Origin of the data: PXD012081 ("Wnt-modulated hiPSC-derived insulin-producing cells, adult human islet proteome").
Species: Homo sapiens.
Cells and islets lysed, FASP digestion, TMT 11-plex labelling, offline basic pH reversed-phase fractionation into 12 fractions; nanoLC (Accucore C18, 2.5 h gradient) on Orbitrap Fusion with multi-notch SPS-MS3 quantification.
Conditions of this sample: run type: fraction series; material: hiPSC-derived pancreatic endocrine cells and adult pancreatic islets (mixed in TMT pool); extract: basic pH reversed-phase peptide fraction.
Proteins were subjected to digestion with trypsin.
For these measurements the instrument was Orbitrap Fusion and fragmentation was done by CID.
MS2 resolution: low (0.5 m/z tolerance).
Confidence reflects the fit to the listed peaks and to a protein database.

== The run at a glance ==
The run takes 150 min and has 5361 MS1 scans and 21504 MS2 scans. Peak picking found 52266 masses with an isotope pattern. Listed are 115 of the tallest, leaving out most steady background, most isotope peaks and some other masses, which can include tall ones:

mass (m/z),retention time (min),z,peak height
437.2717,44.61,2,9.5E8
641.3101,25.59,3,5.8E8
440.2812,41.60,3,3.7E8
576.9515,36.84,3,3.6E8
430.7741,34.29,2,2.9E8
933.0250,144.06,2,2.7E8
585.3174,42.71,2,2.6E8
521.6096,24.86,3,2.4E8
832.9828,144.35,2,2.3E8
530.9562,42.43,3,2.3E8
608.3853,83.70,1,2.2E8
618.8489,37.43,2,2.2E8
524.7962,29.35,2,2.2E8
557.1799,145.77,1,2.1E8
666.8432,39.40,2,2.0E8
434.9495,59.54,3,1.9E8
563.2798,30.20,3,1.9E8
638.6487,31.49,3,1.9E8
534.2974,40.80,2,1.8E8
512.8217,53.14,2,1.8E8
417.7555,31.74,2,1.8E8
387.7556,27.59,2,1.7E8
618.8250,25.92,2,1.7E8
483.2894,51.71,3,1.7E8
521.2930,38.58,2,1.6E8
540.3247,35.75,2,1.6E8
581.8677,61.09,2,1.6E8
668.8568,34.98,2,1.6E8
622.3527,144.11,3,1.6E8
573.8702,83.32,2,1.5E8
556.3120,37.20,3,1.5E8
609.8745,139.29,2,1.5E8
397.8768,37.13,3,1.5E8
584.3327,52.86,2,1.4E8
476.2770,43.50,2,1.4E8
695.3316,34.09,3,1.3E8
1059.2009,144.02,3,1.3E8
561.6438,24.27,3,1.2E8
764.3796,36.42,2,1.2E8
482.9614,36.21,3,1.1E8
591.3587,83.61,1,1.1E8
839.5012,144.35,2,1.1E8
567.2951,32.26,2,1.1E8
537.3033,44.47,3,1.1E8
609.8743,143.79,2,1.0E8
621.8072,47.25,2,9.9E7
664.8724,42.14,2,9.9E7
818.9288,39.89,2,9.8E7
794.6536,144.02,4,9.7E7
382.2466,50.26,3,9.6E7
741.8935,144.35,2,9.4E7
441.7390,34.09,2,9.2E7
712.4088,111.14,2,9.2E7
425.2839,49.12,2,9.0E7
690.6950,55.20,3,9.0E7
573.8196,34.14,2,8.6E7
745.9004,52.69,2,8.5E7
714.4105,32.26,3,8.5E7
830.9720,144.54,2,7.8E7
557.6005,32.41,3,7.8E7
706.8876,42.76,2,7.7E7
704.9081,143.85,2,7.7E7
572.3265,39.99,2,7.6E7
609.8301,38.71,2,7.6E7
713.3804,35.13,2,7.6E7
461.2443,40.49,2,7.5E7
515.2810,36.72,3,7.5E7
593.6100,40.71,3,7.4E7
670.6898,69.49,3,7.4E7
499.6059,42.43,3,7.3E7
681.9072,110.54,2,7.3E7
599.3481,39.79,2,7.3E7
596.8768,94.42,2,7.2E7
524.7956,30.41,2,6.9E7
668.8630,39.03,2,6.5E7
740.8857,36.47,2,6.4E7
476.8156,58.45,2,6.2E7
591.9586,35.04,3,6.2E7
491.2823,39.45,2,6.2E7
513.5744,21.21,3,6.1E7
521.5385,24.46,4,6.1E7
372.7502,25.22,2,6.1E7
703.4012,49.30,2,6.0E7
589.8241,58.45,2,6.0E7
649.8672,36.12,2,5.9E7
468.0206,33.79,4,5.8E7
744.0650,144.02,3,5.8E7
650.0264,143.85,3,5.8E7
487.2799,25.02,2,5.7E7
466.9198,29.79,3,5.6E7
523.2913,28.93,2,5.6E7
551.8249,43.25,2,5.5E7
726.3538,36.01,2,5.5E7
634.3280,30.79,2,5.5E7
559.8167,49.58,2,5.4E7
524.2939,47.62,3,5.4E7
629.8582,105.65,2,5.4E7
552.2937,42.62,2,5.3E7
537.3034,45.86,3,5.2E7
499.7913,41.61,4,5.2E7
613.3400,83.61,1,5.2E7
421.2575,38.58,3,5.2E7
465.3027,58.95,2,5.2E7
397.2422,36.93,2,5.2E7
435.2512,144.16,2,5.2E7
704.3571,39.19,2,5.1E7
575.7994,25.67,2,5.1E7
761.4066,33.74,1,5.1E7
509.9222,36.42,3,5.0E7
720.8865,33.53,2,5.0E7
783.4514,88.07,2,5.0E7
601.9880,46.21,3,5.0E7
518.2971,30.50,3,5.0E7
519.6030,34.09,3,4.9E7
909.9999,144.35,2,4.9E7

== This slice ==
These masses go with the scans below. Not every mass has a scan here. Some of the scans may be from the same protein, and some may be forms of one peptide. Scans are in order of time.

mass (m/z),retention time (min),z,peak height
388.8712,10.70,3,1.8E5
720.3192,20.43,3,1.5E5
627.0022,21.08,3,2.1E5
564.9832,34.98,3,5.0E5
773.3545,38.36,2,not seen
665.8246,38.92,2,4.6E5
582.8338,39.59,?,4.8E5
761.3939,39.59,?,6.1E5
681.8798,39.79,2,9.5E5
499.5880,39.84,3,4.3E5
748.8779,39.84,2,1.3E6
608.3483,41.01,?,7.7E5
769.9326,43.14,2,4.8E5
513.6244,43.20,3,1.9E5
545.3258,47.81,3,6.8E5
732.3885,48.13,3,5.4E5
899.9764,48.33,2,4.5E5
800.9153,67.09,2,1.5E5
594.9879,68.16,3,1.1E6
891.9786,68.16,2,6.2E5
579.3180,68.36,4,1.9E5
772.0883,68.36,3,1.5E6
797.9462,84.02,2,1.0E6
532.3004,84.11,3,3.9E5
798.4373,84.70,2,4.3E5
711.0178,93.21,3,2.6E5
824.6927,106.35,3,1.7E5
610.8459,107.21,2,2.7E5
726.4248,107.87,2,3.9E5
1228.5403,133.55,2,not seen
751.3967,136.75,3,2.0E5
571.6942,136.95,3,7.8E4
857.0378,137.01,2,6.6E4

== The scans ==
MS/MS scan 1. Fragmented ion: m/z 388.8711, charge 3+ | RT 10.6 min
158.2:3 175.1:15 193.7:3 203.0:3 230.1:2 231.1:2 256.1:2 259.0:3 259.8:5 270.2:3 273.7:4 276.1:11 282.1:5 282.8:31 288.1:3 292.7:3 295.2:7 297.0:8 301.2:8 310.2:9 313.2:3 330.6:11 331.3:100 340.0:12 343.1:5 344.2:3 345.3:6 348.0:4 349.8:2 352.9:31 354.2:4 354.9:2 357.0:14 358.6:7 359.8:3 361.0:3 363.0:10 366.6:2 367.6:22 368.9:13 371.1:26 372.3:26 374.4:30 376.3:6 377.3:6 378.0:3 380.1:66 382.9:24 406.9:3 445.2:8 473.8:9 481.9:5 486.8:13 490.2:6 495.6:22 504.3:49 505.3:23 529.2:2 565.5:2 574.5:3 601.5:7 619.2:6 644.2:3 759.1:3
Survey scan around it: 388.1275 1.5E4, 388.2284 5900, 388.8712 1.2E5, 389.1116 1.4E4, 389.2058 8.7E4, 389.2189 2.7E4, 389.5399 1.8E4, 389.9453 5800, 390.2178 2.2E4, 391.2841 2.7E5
Top hit: [+229.1629]-RC[+57.0215]DDLTR
How sure: 0.65
Other contenders: none of these (prob. 0.35)
Protein: Probable ATP-dependent RNA helicase DDX17 (DDX17, Q92841), if the peptide is right
Fragment annotation: b3++ (331.3) | b4-H2O++ or b4-NH3++ (380.1) | y4+ (504.3) | y3-NH3+ (372.3) | p-H2O+++ (382.9) | b6++ (495.6) | y1+ (175.1) | b6-H2O++ (486.8) | y2+ (276.1) | y5++ (310.2) | y5-H2O++ (301.2) | y5+ (619.2)

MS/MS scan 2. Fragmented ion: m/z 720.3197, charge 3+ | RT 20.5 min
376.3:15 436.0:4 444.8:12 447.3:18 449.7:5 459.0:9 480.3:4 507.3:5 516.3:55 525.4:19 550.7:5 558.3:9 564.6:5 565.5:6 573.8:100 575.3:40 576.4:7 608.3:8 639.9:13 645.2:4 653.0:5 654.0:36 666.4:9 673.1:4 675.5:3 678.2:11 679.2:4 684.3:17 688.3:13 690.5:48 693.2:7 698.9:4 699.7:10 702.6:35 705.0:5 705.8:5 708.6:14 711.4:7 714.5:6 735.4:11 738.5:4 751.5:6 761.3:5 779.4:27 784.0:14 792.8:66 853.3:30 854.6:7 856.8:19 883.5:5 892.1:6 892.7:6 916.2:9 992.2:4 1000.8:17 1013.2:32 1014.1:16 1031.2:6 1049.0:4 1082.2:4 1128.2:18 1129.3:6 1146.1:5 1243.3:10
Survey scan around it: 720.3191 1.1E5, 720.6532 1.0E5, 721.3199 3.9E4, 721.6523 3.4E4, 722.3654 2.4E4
Top hit: [+229.1629]-C[+57.0215]C[+57.0215]QTHDN[+0.9840]C[+57.0215]YDQAK[+229.1629]
How sure: 0.99
Protein: Phospholipase A2 (PLA2G1B, P04054)
Fragment annotation: b7++ (573.8) | b10++ (792.8) | b6++ (516.3) | y4+ (690.5) | y3+ (575.3) | b8++ (654.0) | y6+ (1013.2) | y5+ (853.3) | b4+ (779.4) | b11++ (856.8) | y2+ (447.3) | y7+ or b7-H2O+ (1128.2) | y6+ M+1 (1014.1) | y1+ (376.3) | b10-H2O++ (784.0) | b9++ (735.4) | b3+ (678.2) | y8+ (1243.3) | b5+ (916.2) | b5++ (459.0) | y3-NH3+ (558.3) | y3+ M+1 (576.4) | b6+ (1031.2) | b4-H2O+ (761.3) | b3+ M+1 (679.2)

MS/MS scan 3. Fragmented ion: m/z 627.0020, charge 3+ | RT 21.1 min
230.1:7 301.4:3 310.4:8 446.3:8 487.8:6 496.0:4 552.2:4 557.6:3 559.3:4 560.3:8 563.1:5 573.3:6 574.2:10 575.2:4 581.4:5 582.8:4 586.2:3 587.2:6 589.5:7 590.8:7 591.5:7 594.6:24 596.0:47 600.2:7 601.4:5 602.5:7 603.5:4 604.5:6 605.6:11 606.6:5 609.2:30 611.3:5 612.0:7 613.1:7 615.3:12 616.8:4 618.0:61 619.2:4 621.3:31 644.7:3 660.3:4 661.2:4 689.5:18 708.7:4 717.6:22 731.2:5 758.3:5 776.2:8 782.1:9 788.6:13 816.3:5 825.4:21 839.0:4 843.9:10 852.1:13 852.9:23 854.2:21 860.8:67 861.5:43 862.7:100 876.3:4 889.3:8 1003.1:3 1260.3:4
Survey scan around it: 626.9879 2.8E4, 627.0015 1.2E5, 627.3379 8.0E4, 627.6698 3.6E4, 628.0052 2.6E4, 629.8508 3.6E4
Top hit: [+229.1629]-SENESLNQESK[+229.1629]R
How sure: 0.99
Protein: Actin-histidine N-methyltransferase (SETD3, Q86TU7)
Fragment annotation: y8++ (596.0) | p-H2O+++ (621.3) | b11++ (852.9) | y10++ (717.6) | b4+ (689.5) | b11-H2O++ (843.9) | y11++ (782.1) | b5+ (776.2) | b2+ (446.3) | b3+ (560.3) | y3++ (310.4) | y3-NH3+ (602.5) | y9++ (660.3) | y6++ (496.0)

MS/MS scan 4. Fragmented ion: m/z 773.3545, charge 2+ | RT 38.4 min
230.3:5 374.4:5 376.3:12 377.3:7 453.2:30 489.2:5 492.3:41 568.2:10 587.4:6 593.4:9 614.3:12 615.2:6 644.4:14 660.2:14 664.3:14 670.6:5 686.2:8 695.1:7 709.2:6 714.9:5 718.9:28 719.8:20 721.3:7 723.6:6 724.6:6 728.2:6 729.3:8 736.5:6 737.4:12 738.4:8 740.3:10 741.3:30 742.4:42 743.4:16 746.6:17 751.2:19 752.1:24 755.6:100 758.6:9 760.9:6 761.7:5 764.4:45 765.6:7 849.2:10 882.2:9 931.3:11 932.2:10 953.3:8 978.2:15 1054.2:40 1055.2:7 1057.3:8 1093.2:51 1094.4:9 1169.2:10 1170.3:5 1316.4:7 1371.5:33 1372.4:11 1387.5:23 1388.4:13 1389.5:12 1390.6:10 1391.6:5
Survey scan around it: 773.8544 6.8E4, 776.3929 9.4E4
Top hit: [+229.1629]-FDTAGQEDYDR
How sure: 0.99
Protein: Cell division control protein 42 homolog (CDC42, P60953)
Fragment annotation: b8+ (1093.2) | p-H2O++ (764.4) | b2+ (492.3) | y9+ (1054.2) | b10+ (1371.5) | y3+ (453.2) | b7+ (978.2) | b4+ (664.3) | b10+ M+1 (1372.4) | y4+ (568.2) | b6+ (849.2) | y10+ (1169.2) | b3+ (593.4) | b8+ M+1 (1094.4) | y7+ (882.2) | y8+ (953.3) | y9+ M+1 (1055.2) | b5+ (721.3) | y10+ M+1 (1170.3)

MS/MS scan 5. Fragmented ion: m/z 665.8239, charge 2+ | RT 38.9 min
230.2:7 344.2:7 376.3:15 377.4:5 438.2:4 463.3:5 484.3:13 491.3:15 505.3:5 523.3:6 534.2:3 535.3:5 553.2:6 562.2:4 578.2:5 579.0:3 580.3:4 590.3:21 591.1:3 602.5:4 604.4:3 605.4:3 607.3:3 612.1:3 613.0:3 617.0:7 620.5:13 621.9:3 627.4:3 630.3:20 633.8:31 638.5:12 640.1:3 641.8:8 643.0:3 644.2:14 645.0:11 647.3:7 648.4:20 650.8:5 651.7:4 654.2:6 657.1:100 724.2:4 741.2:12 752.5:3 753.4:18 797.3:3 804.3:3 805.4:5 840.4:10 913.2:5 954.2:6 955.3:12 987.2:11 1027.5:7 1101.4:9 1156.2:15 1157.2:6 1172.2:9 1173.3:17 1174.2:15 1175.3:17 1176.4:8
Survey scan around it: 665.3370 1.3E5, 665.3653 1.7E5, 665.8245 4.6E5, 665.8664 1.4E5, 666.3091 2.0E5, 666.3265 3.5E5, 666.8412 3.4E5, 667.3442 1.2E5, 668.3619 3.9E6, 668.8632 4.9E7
Top hit: [+229.1629]-NFVYC[+57.0215]NER
How sure: 0.99
Protein: Leucine-rich repeat transmembrane protein FLRT2 (FLRT2, O43155)
Fragment annotation: p-H2O++ (657.1) | b3+ (590.3) | b4+ (753.4) | b2+ (491.3) | y5+ (741.2) | y7+ (987.2) | y6+ (840.4) | b1+ (344.2) | b6+ (1027.5) | b5+ (913.2) | a2+ (463.3) | y4+ (578.2) | y5-NH3+ (724.2) | a3+ (562.2) | b3+ M+1 (591.1)

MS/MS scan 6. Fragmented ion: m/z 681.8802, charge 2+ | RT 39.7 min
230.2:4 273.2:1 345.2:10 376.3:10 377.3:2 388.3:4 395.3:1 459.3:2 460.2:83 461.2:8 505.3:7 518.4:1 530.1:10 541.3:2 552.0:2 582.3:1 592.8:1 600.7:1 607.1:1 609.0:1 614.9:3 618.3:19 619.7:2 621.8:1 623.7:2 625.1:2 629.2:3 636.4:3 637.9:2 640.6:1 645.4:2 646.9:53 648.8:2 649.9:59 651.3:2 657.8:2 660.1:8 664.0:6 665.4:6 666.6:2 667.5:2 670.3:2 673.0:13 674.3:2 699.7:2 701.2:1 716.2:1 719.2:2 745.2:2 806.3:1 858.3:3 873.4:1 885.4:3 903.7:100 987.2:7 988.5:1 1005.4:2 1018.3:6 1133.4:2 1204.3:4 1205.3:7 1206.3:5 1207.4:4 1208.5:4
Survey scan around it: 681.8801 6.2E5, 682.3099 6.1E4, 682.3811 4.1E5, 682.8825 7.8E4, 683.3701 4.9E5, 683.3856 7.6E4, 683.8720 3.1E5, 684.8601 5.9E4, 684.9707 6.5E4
Top hit: [+229.1629]-DDPSTIEK[+229.1629]
How sure: 0.99
Protein: Cell division control protein 42 homolog (CDC42, P60953)
Fragment annotation: y6+ (903.7) | b2+ (460.2) | y3+ (618.3) | p-H2O++ (673.0) | y1+ (376.3) | b1+ (345.2) | b2+ M+1 (461.2) | y2+ (505.3) | y6-H2O+ (885.4) | b6+ (858.3) | y1+ M+1 (377.3)

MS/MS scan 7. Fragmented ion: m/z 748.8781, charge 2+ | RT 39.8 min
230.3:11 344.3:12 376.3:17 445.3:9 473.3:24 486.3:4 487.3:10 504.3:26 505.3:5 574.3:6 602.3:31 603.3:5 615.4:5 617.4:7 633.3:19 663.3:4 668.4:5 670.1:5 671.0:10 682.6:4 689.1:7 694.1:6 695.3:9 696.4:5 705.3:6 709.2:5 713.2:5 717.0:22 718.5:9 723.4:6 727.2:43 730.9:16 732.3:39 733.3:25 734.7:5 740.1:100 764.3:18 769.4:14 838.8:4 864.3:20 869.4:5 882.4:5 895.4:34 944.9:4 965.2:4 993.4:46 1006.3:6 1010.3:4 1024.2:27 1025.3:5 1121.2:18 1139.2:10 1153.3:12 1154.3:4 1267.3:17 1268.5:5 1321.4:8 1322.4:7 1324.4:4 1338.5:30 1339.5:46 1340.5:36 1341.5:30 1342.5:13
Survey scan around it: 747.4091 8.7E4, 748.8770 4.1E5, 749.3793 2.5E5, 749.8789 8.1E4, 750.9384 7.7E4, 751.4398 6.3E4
Top hit: [+229.1629]-NEEMMEQK[+229.1629]
How sure: 0.99
Protein: Guanylate-binding protein 2 (GBP2, P32456)
Fragment annotation: p-H2O++ (740.1) | b6+ (993.4) | y5+ (895.4) | b3+ (602.3) | y2+ (504.3) | b2+ (473.3) | b5+ (864.3) | y3+ (633.3) | y4+ (764.3) | y1+ (376.3) | b1+ (344.3) | y2-NH3+ (487.3) | a2+ (445.3) | a3+ (574.3) | a4+ (705.3) | y2+ M+1 (505.3) | y3-H2O+ (615.4) | b3+ M+1 (603.3) | y2-H2O+ (486.3)

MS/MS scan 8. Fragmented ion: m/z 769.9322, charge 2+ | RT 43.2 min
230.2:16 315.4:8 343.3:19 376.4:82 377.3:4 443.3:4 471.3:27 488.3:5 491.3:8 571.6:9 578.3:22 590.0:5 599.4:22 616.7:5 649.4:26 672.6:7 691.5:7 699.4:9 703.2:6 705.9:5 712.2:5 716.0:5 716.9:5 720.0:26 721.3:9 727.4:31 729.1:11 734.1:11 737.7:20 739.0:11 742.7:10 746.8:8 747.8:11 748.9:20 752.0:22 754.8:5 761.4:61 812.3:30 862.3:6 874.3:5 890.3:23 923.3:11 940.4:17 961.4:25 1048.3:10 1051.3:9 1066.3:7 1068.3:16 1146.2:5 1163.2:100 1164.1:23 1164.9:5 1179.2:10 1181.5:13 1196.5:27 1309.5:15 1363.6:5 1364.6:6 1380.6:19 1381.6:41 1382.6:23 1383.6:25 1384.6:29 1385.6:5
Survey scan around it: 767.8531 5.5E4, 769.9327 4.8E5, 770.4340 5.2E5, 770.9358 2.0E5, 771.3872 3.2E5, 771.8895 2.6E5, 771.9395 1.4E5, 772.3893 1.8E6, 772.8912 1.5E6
Top hit: [+229.1629]-LQQQYASDK[+229.1629]
How sure: 0.99
Protein: Microtubule cross-linking factor 1 (MTCL1, Q9Y4B5)
Fragment annotation: y1+ (376.4) | p-H2O++ (761.4) | b4+ (727.4) | y5+ (812.3) | y8+ (1196.5) | b2+ (471.3) | y4+ (649.4) | b6+ (961.4) | b5+ (890.3) | b3+ (599.4) | y3+ (578.3) | b1+ (343.3) | y6+ (940.4) | a4+ (699.4) | y2+ (491.3) | a1+ (315.4) | y8-H2O++ (590.0) | a2+ (443.3) | y1+ M+1 (377.3)

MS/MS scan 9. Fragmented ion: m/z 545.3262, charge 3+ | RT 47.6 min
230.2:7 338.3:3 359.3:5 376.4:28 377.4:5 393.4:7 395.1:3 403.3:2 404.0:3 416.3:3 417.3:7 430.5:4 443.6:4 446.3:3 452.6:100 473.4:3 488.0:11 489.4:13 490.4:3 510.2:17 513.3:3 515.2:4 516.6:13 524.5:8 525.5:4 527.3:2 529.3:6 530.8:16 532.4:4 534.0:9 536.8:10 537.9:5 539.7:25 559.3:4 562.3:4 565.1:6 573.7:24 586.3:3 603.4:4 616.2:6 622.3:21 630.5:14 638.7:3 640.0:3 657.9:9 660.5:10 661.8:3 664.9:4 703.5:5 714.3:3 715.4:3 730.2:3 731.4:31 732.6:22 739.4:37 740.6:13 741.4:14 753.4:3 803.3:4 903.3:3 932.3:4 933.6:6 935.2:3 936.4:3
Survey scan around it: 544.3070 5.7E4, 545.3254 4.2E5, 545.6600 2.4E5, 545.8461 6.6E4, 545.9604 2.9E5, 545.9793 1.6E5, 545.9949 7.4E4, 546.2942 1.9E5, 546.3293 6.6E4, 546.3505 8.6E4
Top hit: [+229.1629]-RSTTLDAGNIK[+229.1629]
How sure: 0.99
Protein: Pre-mRNA-processing factor 40 homolog A (PRPF40A, O75400)
Fragment annotation: b6++ (452.6) | y5+ (731.4) | y1+ (376.4) | p-H2O+++ (539.7) | b9++ (573.7) | y8++ (530.8) | y2+ (489.4) | b8++ (516.6) | b7++ (488.0) | y4+ (660.5) | y1+ M+1 (377.4) | y3+ (603.4) | y2+ M+1 (490.4) | b2+ (473.4)

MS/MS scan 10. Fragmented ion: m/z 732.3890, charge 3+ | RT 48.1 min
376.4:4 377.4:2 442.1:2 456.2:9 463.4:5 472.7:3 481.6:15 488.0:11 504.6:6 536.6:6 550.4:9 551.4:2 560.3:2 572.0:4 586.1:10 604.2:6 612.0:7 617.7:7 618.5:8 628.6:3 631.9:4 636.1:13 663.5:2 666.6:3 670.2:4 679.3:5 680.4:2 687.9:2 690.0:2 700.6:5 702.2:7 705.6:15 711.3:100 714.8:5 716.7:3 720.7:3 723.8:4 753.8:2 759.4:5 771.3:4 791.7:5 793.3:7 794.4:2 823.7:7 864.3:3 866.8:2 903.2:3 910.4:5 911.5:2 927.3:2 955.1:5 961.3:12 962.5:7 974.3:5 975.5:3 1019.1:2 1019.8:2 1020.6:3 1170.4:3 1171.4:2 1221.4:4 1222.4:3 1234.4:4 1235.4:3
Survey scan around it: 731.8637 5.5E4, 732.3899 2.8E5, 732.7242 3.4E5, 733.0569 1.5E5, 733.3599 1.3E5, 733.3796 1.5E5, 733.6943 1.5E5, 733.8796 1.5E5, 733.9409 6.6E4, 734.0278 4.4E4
Top hit: [+229.1629]-RM[+15.9949]QALEPYPANESSK[+229.1629]
How sure: 0.99
Protein: mRNA cap guanine-N(7) methyltransferase (RNMT, O43148)
Fragment annotation: y7++ (481.6) | y7+ (961.3) | b6++ (488.0) | y3+ (550.4) | y5+ (793.3) | b6+ (974.3) | y4+ (679.3) | b14++ (910.4) | y2+ (463.4) | y1+ (376.4) | y6+ (864.3) | y5+ M+1 (794.4) | y3+ M+1 (551.4) | y4+ M+1 (680.4)

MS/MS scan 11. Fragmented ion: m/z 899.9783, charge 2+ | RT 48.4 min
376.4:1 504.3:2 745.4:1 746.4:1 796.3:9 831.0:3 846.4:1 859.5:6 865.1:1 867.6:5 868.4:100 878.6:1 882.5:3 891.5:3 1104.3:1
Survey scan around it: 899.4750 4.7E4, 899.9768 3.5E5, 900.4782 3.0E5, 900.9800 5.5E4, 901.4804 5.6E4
Top hit: [+229.1629]-STMM[+15.9949]TQEQIQK[+229.1629]
How sure: 0.45
Other contenders: [+229.1629]-STM[+15.9949]MTQEQIQK[+229.1629] (prob. 0.40)
Protein: Unconventional myosin-VI (MYO6, Q9UM54)
Fragment annotation (top candidate): y2+ (504.3) | y4+ (745.4)

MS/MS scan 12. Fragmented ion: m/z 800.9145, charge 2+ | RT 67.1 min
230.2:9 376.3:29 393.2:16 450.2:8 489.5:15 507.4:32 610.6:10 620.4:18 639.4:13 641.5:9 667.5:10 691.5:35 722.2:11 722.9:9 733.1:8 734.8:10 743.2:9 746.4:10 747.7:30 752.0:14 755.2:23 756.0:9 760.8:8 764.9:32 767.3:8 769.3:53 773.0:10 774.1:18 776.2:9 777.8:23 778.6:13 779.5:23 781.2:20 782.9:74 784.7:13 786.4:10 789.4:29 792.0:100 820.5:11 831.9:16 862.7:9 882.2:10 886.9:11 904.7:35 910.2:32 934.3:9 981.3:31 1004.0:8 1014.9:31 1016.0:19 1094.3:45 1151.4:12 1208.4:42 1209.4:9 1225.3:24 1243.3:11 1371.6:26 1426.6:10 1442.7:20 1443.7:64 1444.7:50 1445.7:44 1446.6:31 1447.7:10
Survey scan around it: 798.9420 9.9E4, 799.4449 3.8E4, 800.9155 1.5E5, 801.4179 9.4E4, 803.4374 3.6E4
Top hit: [+229.1629]-YGGC[+57.0215]NEALMK[+229.1629]
How sure: 0.99
Protein: Dipeptidyl peptidase 1 (CTSC, P53634)
Fragment annotation: p-H2O++ (792.0) | y7+ or b8+ (1094.3) | y9+ (1208.4) | y4+ (691.5) | b6+ (910.2) | y2+ or b3+ (507.4) | b7+ (981.3) | y1+ (376.3) | b9+ (1225.3) | b5+ (781.2) | y3+ (620.4) | b1+ (393.2) | y8+ (1151.4) | y5+ (820.5) | a6+ (882.2) | y6+ (934.3) | y9+ M+1 (1209.4) | b2+ (450.2)

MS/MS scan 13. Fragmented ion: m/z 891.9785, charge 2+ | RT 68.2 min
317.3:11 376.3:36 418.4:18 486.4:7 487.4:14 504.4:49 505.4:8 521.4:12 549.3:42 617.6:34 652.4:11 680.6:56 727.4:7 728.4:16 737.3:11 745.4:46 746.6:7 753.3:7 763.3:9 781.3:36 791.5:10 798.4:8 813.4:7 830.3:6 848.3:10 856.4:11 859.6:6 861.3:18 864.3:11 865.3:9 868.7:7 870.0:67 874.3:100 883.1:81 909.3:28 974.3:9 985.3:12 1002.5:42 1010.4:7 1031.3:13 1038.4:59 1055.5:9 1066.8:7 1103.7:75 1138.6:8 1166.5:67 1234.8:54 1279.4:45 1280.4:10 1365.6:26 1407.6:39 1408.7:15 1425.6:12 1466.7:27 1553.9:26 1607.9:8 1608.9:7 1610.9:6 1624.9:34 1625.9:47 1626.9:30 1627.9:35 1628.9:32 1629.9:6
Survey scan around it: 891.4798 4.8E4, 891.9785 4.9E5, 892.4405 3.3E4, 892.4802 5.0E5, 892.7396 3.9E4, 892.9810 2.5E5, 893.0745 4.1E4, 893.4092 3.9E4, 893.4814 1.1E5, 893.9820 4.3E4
Top hit: [+229.1629]-STMMTQEQIQK[+229.1629]
How sure: 0.99
Protein: Unconventional myosin-VI (MYO6, Q9UM54)
Fragment annotation: y5+ (874.3) | p-H2O++ (883.1) | y7+ (1103.7) | b8+ (1166.5) | b7+ (1038.4) | b4+ (680.6) | y8+ (1234.8) | y2+ (504.4) | y4+ (745.4) | b9+ (1279.4) | b3+ (549.3) | y6+ (1002.5) | b10+ (1407.6) | y1+ (376.3) | b5+ (781.3) | y3+ (617.6) | b6+ (909.3) | y10+ (1466.7) | y9+ (1365.6) | b2+ (418.4) | y4-NH3+ (728.4) | b10+ M+1 (1408.7) | y2-NH3+ (487.4) | a3+ (521.4) | b1+ (317.3) | a4+ (652.4) | y5-H2O+ (856.4) | b9+ M+1 (1280.4) | b5-H2O+ (763.3) | y2+ M+1 (505.4) | a8+ (1138.6) | y2-H2O+ (486.4) | a7+ (1010.4) | a5+ (753.3) | y4-H2O+ (727.4) | y4+ M+1 (746.6)

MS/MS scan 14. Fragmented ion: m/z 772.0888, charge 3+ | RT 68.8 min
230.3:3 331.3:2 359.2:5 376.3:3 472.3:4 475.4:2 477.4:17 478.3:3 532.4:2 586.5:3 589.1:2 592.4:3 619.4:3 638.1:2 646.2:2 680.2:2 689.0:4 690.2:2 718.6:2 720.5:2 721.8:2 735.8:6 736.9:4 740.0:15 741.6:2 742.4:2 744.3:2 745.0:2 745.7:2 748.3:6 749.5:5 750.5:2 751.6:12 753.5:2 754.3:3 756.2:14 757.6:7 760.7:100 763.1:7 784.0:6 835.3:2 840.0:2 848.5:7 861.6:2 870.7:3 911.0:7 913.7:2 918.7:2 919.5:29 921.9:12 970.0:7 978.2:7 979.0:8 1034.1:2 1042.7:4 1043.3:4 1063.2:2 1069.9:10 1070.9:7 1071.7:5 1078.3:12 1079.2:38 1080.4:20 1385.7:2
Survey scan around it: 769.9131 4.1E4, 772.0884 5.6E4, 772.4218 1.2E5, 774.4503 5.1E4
Top hit: [+229.1629]-ELFESSTNNNK[+229.1629]DTK[+229.1629]
How sure: 0.99
Protein: Unconventional myosin-VI (MYO6, Q9UM54)
Fragment annotation: b12++ (919.5) | y2+ (477.4) | y12++ (921.9) | y11++ (848.5) | y10++ (784.0) | b4+ (748.3) | b2+ (472.3) | b3+ (619.4) | y2+ M+1 (478.3) | y1+ (376.3) | y3+ (592.4) | a1+ (331.3) | y5++ (532.4)

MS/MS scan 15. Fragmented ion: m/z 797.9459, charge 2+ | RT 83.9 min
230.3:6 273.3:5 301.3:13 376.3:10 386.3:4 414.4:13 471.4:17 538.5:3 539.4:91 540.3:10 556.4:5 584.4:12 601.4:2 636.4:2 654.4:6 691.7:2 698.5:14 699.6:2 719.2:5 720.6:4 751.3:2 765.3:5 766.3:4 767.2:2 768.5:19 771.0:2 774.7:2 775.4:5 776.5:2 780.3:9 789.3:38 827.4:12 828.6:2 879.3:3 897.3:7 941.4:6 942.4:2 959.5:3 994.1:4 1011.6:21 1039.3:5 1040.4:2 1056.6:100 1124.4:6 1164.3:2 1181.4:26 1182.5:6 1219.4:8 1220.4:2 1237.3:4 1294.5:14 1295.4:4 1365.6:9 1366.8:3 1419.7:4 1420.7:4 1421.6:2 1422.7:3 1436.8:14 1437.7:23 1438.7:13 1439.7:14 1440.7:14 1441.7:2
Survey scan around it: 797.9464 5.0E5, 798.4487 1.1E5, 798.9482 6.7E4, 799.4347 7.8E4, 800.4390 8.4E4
Top hit: [+229.1629]-ALGLNENDYK[+229.1629]
How sure: 0.99
Protein: Unconventional myosin-VI (MYO6, Q9UM54)
Fragment annotation: b8+ (1056.6) | y2+ (539.4) | p-H2O++ (789.3) | y6+ (1011.6) | y4+ (768.5) | b3+ (471.4) | b5+ (698.5) | b1+ (301.3) | b2+ (414.4) | b4+ (584.4) | b6+ (827.4) | y2+ M+1 (540.3) | y1+ (376.3) | y3+ (654.4) | a4+ (556.4) | a1+ (273.3) | a2+ (386.3) | b5+ M+1 (699.6) | y3-H2O+ (636.4)

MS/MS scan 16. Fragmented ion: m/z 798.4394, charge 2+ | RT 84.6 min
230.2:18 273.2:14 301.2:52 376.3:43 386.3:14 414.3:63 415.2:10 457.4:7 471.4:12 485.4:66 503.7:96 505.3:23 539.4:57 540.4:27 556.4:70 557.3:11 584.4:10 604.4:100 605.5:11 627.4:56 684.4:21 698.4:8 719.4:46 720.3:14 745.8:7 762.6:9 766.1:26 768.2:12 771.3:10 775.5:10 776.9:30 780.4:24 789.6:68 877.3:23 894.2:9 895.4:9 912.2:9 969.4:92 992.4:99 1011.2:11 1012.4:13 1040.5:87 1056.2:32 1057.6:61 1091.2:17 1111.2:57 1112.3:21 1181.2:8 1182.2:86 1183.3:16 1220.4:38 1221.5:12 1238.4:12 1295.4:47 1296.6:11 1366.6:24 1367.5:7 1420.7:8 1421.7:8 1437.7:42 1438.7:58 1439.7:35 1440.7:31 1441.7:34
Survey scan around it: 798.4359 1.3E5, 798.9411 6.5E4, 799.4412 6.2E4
Relative to scan 15, the neutral mass is about 0.99 Da heavier. The peaks in common include that scan's b1+, b2+, b3+, b4+, y1+, y2+ and y4+.
Top hit: [+229.1629]-ALGLN[+0.9840]ENDYK[+229.1629]
How sure: 0.50
Other contenders: [+229.1629]-ALGLNEN[+0.9840]DYK[+229.1629] (prob. 0.25); none of these (prob. 0.25)
Protein: Unconventional myosin-VI (MYO6, Q9UM54), if the peptide is right
Fragment annotation (top candidate): a4+ (556.4) | p-H2O++ (789.6) | b2+ (414.3) | b8+ (1057.6) | y2+ (539.4) | b1+ (301.2) | y9+ (1295.4) | y1+ (376.3) | b9+ (1220.4) | y2+ M+1 (540.4) | a2+ (386.3) | a1+ (273.2) | y6+ (1012.4) | b9+ M+1 (1221.5) | y4+ (768.2) | b3+ (471.4) | y9+ M+1 (1296.6) | b4+ (584.4) | b2+ M+1 (415.2)

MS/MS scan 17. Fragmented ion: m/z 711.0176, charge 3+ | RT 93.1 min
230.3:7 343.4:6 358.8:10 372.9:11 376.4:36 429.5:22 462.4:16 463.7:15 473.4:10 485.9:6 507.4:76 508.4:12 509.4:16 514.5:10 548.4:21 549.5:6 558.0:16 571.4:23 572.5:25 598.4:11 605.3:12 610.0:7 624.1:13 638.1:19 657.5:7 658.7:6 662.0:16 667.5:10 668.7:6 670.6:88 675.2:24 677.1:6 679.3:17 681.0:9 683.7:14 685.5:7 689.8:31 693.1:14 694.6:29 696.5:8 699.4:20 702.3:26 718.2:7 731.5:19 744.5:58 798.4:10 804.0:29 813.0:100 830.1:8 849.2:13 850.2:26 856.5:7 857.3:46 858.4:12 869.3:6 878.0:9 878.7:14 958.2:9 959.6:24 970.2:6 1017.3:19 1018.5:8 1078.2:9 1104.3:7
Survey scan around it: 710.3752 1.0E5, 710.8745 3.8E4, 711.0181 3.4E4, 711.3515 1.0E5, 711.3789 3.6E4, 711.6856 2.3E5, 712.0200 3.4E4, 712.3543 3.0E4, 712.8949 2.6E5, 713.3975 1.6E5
Top hit: [+229.1629]-ASC[+57.0215]PVLC[+57.0215]SGN[+0.9840]GQYMK[+229.1629]
How sure: 0.98
Protein: Teneurin-4 (TENM4, Q6N022)
Fragment annotation: b13++ (813.0) | y3+ (670.6) | y2+ (507.4) | b5+ (744.5) | y1+ (376.4) | b13-H2O++ (804.0) | y10++ (694.6) | b9-H2O++ (572.5) | b3+ (548.4) | y9++ (638.1) | b12++ (731.5) | b7++ (509.4) | y8++ (558.0) | b14++ (878.7) | y2+ M+1 (508.4) | y7++ (514.5) | y4+ (798.4) | b11++ (667.5) | y10-H2O++ (685.5) | b3+ M+1 (549.5) | y6++ (485.9)

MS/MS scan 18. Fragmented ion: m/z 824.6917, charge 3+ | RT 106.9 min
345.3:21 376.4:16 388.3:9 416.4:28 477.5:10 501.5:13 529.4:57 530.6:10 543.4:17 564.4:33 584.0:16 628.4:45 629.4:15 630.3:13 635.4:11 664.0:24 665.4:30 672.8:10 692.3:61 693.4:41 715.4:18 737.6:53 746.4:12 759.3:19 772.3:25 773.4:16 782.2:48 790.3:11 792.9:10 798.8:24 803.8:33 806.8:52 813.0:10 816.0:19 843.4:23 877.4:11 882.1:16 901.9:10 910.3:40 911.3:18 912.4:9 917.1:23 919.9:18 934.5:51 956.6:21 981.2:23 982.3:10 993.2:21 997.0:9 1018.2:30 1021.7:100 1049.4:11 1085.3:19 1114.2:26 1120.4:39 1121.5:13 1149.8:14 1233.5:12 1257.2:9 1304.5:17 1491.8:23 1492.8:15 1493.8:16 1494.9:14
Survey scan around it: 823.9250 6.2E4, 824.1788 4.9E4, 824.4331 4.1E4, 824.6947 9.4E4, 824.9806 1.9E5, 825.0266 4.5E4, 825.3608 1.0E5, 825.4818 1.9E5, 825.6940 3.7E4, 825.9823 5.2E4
Top hit: [+229.1629]-NQASC[+57.0215]GSC[+57.0215]YSFASMGM[+15.9949]LEAR
How sure: 0.98
Protein: Dipeptidyl peptidase 1 (CTSC, P53634)
Fragment annotation: y6+ (692.3) | b11-H2O++ (737.6) | b7+ (934.5) | b12++ (782.2) | y8+ (910.3) | y10++ (564.4) | b18++ (1114.2) | b5-H2O+ (772.3) | b10-H2O++ (664.0) | y9+ (981.2) | b16++ (993.2) | y8+ M+1 (911.3) | b3+ (543.4) | b14-H2O++ (882.1) | b19++ (1149.8) | b11++ (746.4) | b17++ (1049.4) | b5+ (790.3) | y5+ (635.4) | y9+ M+1 (982.3) | b10++ (672.8)

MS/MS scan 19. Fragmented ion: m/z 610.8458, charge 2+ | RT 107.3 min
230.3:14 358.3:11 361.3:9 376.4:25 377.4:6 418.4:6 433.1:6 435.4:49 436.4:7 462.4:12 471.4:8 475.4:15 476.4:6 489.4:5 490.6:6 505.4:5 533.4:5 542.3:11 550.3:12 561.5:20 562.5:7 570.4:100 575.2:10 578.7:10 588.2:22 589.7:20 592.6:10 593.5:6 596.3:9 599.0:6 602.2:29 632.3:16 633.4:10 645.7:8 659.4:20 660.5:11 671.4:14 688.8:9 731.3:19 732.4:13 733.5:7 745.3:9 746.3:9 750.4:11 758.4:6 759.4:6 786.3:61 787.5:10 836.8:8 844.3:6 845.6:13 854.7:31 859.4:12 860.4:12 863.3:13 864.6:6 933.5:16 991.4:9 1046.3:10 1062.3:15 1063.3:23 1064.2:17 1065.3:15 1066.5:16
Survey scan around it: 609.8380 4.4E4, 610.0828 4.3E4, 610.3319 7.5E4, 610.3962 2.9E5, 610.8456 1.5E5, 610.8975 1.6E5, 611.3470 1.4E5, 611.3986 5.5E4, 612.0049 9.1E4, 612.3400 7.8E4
Top hit: [+229.1629]-QLAEDFLR
How sure: 0.99
Protein: Probable ATP-dependent RNA helicase DDX17 (DDX17, Q92841)
Fragment annotation: b5+ (786.3) | y3+ (435.4) | b6+ (933.5) | b4+ (671.4) | y7+ (863.3) | y4+ (550.3) | y6+ (750.4) | b1+ (358.3) | b3+ (542.3) | b5+ M+1 (787.5) | b2+ (471.4) | y3+ M+1 (436.4) | a5+ (758.4) | y3-NH3+ (418.4) | y4-NH3+ (533.4)

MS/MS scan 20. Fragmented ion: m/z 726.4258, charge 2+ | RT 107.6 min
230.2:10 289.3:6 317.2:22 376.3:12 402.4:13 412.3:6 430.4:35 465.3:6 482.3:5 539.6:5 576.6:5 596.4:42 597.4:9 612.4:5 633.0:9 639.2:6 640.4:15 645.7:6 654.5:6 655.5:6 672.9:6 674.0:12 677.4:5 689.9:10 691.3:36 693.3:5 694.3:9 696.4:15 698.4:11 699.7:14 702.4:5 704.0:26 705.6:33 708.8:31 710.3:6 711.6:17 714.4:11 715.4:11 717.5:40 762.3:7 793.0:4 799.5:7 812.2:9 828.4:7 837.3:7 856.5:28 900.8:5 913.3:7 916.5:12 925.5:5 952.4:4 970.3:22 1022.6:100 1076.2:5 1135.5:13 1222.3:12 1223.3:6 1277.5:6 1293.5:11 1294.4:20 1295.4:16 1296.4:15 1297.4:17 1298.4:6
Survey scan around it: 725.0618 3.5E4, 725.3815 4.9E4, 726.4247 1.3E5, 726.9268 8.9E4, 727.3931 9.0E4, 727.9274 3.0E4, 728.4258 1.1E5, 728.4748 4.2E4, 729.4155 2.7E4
Top hit: [+229.1629]-SLPLSEGGPPLR
How sure: 0.99
Protein: Msx2-interacting protein (SPEN, Q96T58)
Fragment annotation: y10+ (1022.6) | y6+ (596.4) | p-H2O++ (717.5) | b2+ (430.4) | b6+ (856.5) | b1+ (317.2) | b4+ (640.4) | a5+ (699.7) | y11+ (1135.5) | a2+ (402.4) | y8+ (812.2) | y6+ M+1 (597.4) | y4-NH3+ (465.3) | a1+ (289.3) | b2-H2O+ (412.3) | y9+ (925.5) | a4+ (612.4) | y5+ (539.6) | y4+ (482.3)

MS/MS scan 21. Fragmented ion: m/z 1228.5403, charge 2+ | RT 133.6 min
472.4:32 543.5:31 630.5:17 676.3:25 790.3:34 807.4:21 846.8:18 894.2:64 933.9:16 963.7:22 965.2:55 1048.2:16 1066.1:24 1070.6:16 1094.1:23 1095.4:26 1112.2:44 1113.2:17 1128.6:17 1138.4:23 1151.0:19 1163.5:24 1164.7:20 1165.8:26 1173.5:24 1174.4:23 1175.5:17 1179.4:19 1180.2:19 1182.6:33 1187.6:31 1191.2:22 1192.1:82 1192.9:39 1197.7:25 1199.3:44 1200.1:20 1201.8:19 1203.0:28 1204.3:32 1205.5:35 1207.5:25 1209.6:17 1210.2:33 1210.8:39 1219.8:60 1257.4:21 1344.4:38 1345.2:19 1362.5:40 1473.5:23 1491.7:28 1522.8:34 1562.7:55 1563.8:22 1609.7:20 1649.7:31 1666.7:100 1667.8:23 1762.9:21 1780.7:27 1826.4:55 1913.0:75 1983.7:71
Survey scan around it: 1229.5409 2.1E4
Relative to scan 18, this peptide measures about 15.99 Da lighter. Recurring here: that scan's b3+ and b5+. Moved by the same mass: scan 18's y6+ to 676.3, y8+ to 894.2, y9+ to 965.2.
Top hit: [+229.1629]-NQASC[+57.0215]GSC[+57.0215]YSFASMGMLEAR
How sure: 0.99
Protein: Dipeptidyl peptidase 1 (CTSC, P53634)
Fragment annotation: y15+ (1666.7) | y8+ (894.2) | p-H2O++ (1219.8) | y16+ (1826.4) | b12+ (1562.7) | y9+ (965.2) | y10+ (1112.2) | y11+ (1199.3) | y12+ (1362.5) | b10+ (1344.4) | y13+ (1522.8) | b5+ (790.3) | b2+ (472.4) | b3+ (543.5) | b13+ (1649.7) | b11+ (1491.7) | b14+ (1780.7) | y10-NH3+ (1095.4) | y6+ (676.3) | y15+ M+1 (1667.8) | b11-H2O+ (1473.5) | b12+ M+1 (1563.8) | b9+ (1257.4) | y7+ (807.4) | y11+ M+1 (1200.1) | y14+ (1609.7) | b10+ M+1 (1345.2) | y10+ M+1 (1113.2)

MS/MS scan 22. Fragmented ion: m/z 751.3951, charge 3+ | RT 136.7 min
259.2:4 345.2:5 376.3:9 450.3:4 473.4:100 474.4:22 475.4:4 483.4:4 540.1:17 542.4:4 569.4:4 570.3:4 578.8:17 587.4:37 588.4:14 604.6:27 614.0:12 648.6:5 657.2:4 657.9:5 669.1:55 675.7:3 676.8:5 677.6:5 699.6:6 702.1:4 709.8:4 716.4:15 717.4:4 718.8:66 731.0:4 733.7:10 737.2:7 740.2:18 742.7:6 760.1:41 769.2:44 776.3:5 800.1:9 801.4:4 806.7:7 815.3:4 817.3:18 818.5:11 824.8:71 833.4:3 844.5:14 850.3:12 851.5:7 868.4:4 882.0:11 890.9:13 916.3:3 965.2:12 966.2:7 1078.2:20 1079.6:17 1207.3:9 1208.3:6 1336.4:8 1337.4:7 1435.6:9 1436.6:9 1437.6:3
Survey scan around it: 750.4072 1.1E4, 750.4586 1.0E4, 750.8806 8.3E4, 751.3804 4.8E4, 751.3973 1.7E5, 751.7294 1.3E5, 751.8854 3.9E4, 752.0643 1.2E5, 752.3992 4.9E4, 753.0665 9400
Top hit: [+229.1629]-YADGTIDIEEVTENPK[+229.1629]
How sure: 0.99
Protein: Insulin-like growth factor 1 receptor (IGF1R, P08069)
Fragment annotation: y2+ (473.4) | b13-H2O++ or b13-NH3++ (824.8) | b11++ (718.8) | b10++ (669.1) | b12++ (769.2) | b12-H2O++ (760.1) | y3+ (587.4) | b9++ (604.6) | y2+ M+1 (474.4) | b8+ (1078.2) | y5+ (817.3) | y8-H2O++ (578.8) | b8++ (540.1) | y4+ (716.4) | y3+ M+1 (588.4) | b14++ (890.9) | b7+ (965.2) | b6+ (850.3) | y5+ M+1 (818.5) | y1+ (376.3) | b9+ (1207.3) | b11+ (1435.6) | b11+ M+1 (1436.6) | b10+ (1336.4) | b5+ (737.2) | b7+ M+1 (966.2) | b6+ M+1 (851.5) | b10+ M+1 (1337.4) | b9+ M+1 (1208.3) | y3-NH3+ (570.3) | y4+ M+1 (717.4) | y6+ (916.3)

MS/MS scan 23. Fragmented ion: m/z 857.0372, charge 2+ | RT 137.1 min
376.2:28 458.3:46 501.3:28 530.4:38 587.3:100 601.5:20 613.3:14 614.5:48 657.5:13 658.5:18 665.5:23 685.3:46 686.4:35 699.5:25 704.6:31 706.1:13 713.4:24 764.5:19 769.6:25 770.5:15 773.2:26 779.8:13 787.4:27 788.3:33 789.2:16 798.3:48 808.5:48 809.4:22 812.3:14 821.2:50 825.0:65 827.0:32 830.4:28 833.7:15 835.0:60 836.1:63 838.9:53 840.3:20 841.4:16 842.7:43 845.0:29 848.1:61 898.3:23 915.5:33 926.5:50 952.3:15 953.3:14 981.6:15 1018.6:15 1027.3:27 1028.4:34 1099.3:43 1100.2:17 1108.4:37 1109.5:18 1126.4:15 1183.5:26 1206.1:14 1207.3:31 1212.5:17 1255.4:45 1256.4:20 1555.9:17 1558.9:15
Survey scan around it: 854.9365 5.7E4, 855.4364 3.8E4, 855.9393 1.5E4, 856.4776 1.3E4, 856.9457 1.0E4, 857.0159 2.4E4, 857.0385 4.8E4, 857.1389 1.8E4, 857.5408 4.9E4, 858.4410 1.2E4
Top hit: [+229.1629]-GTLIAIQTVGPGK[+229.1629]
How sure: 0.99
Protein: Histone-lysine N-methyltransferase SETDB1 (SETDB1, Q15047)
Fragment annotation: y4+ (587.3) | p-H2O++ (848.1) | b7+ (926.5) | b4+ (614.5) | b6+ (798.3) | y7++ (458.3) | b5+ (685.3) | y3+ (530.4) | y8+ (1028.4) | y7+ (915.5) | y1+ (376.2) | b3+ (501.3) | b8+ (1027.3) | y6+ (787.4) | b10+ (1183.5) | y10+ (1212.5)

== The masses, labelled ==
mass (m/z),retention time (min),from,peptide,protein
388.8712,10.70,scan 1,[+229.1629]-RC[+57.0215]DDLTR (uncertain),"DDX17, if the peptide is right"
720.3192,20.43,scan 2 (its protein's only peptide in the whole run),[+229.1629]-C[+57.0215]C[+57.0215]QTHDN[+0.9840]C[+57.0215]YDQAK[+229.1629],PLA2G1B (rests on one peptide)
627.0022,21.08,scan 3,[+229.1629]-SENESLNQESK[+229.1629]R,SETD3
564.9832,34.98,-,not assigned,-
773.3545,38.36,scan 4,[+229.1629]-FDTAGQEDYDR,CDC42
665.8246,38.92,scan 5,[+229.1629]-NFVYC[+57.0215]NER,FLRT2
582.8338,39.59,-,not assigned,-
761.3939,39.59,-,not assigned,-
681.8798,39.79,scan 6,[+229.1629]-DDPSTIEK[+229.1629],CDC42
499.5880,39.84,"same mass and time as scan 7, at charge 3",[+229.1629]-NEEMMEQK[+229.1629],GBP2
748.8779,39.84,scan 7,[+229.1629]-NEEMMEQK[+229.1629],GBP2
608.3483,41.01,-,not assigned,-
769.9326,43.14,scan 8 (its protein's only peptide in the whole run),[+229.1629]-LQQQYASDK[+229.1629],MTCL1 (rests on one peptide)
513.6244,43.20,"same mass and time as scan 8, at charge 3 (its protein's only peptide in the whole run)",[+229.1629]-LQQQYASDK[+229.1629],MTCL1 (rests on one peptide)
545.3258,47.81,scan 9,[+229.1629]-RSTTLDAGNIK[+229.1629],PRPF40A
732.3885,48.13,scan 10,[+229.1629]-RM[+15.9949]QALEPYPANESSK[+229.1629],RNMT
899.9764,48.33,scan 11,[+229.1629]-STMM[+15.9949]TQEQIQK[+229.1629] (site uncertain),MYO6
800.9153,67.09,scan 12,[+229.1629]-YGGC[+57.0215]NEALMK[+229.1629],CTSC
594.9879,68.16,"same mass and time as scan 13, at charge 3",[+229.1629]-STMMTQEQIQK[+229.1629],MYO6
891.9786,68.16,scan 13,[+229.1629]-STMMTQEQIQK[+229.1629],MYO6
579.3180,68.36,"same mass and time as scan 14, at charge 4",[+229.1629]-ELFESSTNNNK[+229.1629]DTK[+229.1629],MYO6
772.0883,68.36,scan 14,[+229.1629]-ELFESSTNNNK[+229.1629]DTK[+229.1629],MYO6
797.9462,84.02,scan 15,[+229.1629]-ALGLNENDYK[+229.1629],MYO6
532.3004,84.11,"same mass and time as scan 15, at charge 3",[+229.1629]-ALGLNENDYK[+229.1629],MYO6
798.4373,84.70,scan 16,[+229.1629]-ALGLN[+0.9840]ENDYK[+229.1629] (uncertain),"MYO6, if the peptide is right"
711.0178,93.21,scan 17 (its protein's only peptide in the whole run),[+229.1629]-ASC[+57.0215]PVLC[+57.0215]SGN[+0.9840]GQYMK[+229.1629],TENM4 (rests on one peptide)
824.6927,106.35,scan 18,[+229.1629]-NQASC[+57.0215]GSC[+57.0215]YSFASMGM[+15.9949]LEAR,CTSC
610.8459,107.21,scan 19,[+229.1629]-QLAEDFLR,DDX17
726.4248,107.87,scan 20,[+229.1629]-SLPLSEGGPPLR,SPEN
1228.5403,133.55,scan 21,[+229.1629]-NQASC[+57.0215]GSC[+57.0215]YSFASMGMLEAR,CTSC
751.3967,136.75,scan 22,[+229.1629]-YADGTIDIEEVTENPK[+229.1629],IGF1R
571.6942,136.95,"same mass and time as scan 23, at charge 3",[+229.1629]-GTLIAIQTVGPGK[+229.1629],SETDB1
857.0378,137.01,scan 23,[+229.1629]-GTLIAIQTVGPGK[+229.1629],SETDB1

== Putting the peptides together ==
- Scans 4 and 6: 2 peptides of Cell division control protein 42 homolog (CDC42, P60953). These scans cover residues 56-66 and 121-128 of its 191 residues.
- Scans 11, 13, 14 and 15: 3 peptides of Unconventional myosin-VI (MYO6, Q9UM54). These scans cover residues 619-632, 741-750 and 887-897 of its 1294 residues. Scan 16 may belong here too.
- Scans 12, 18 and 21: 2 peptides of Dipeptidyl peptidase 1 (CTSC, P53634). These scans cover residues 251-270 and 352-361 of its 463 residues.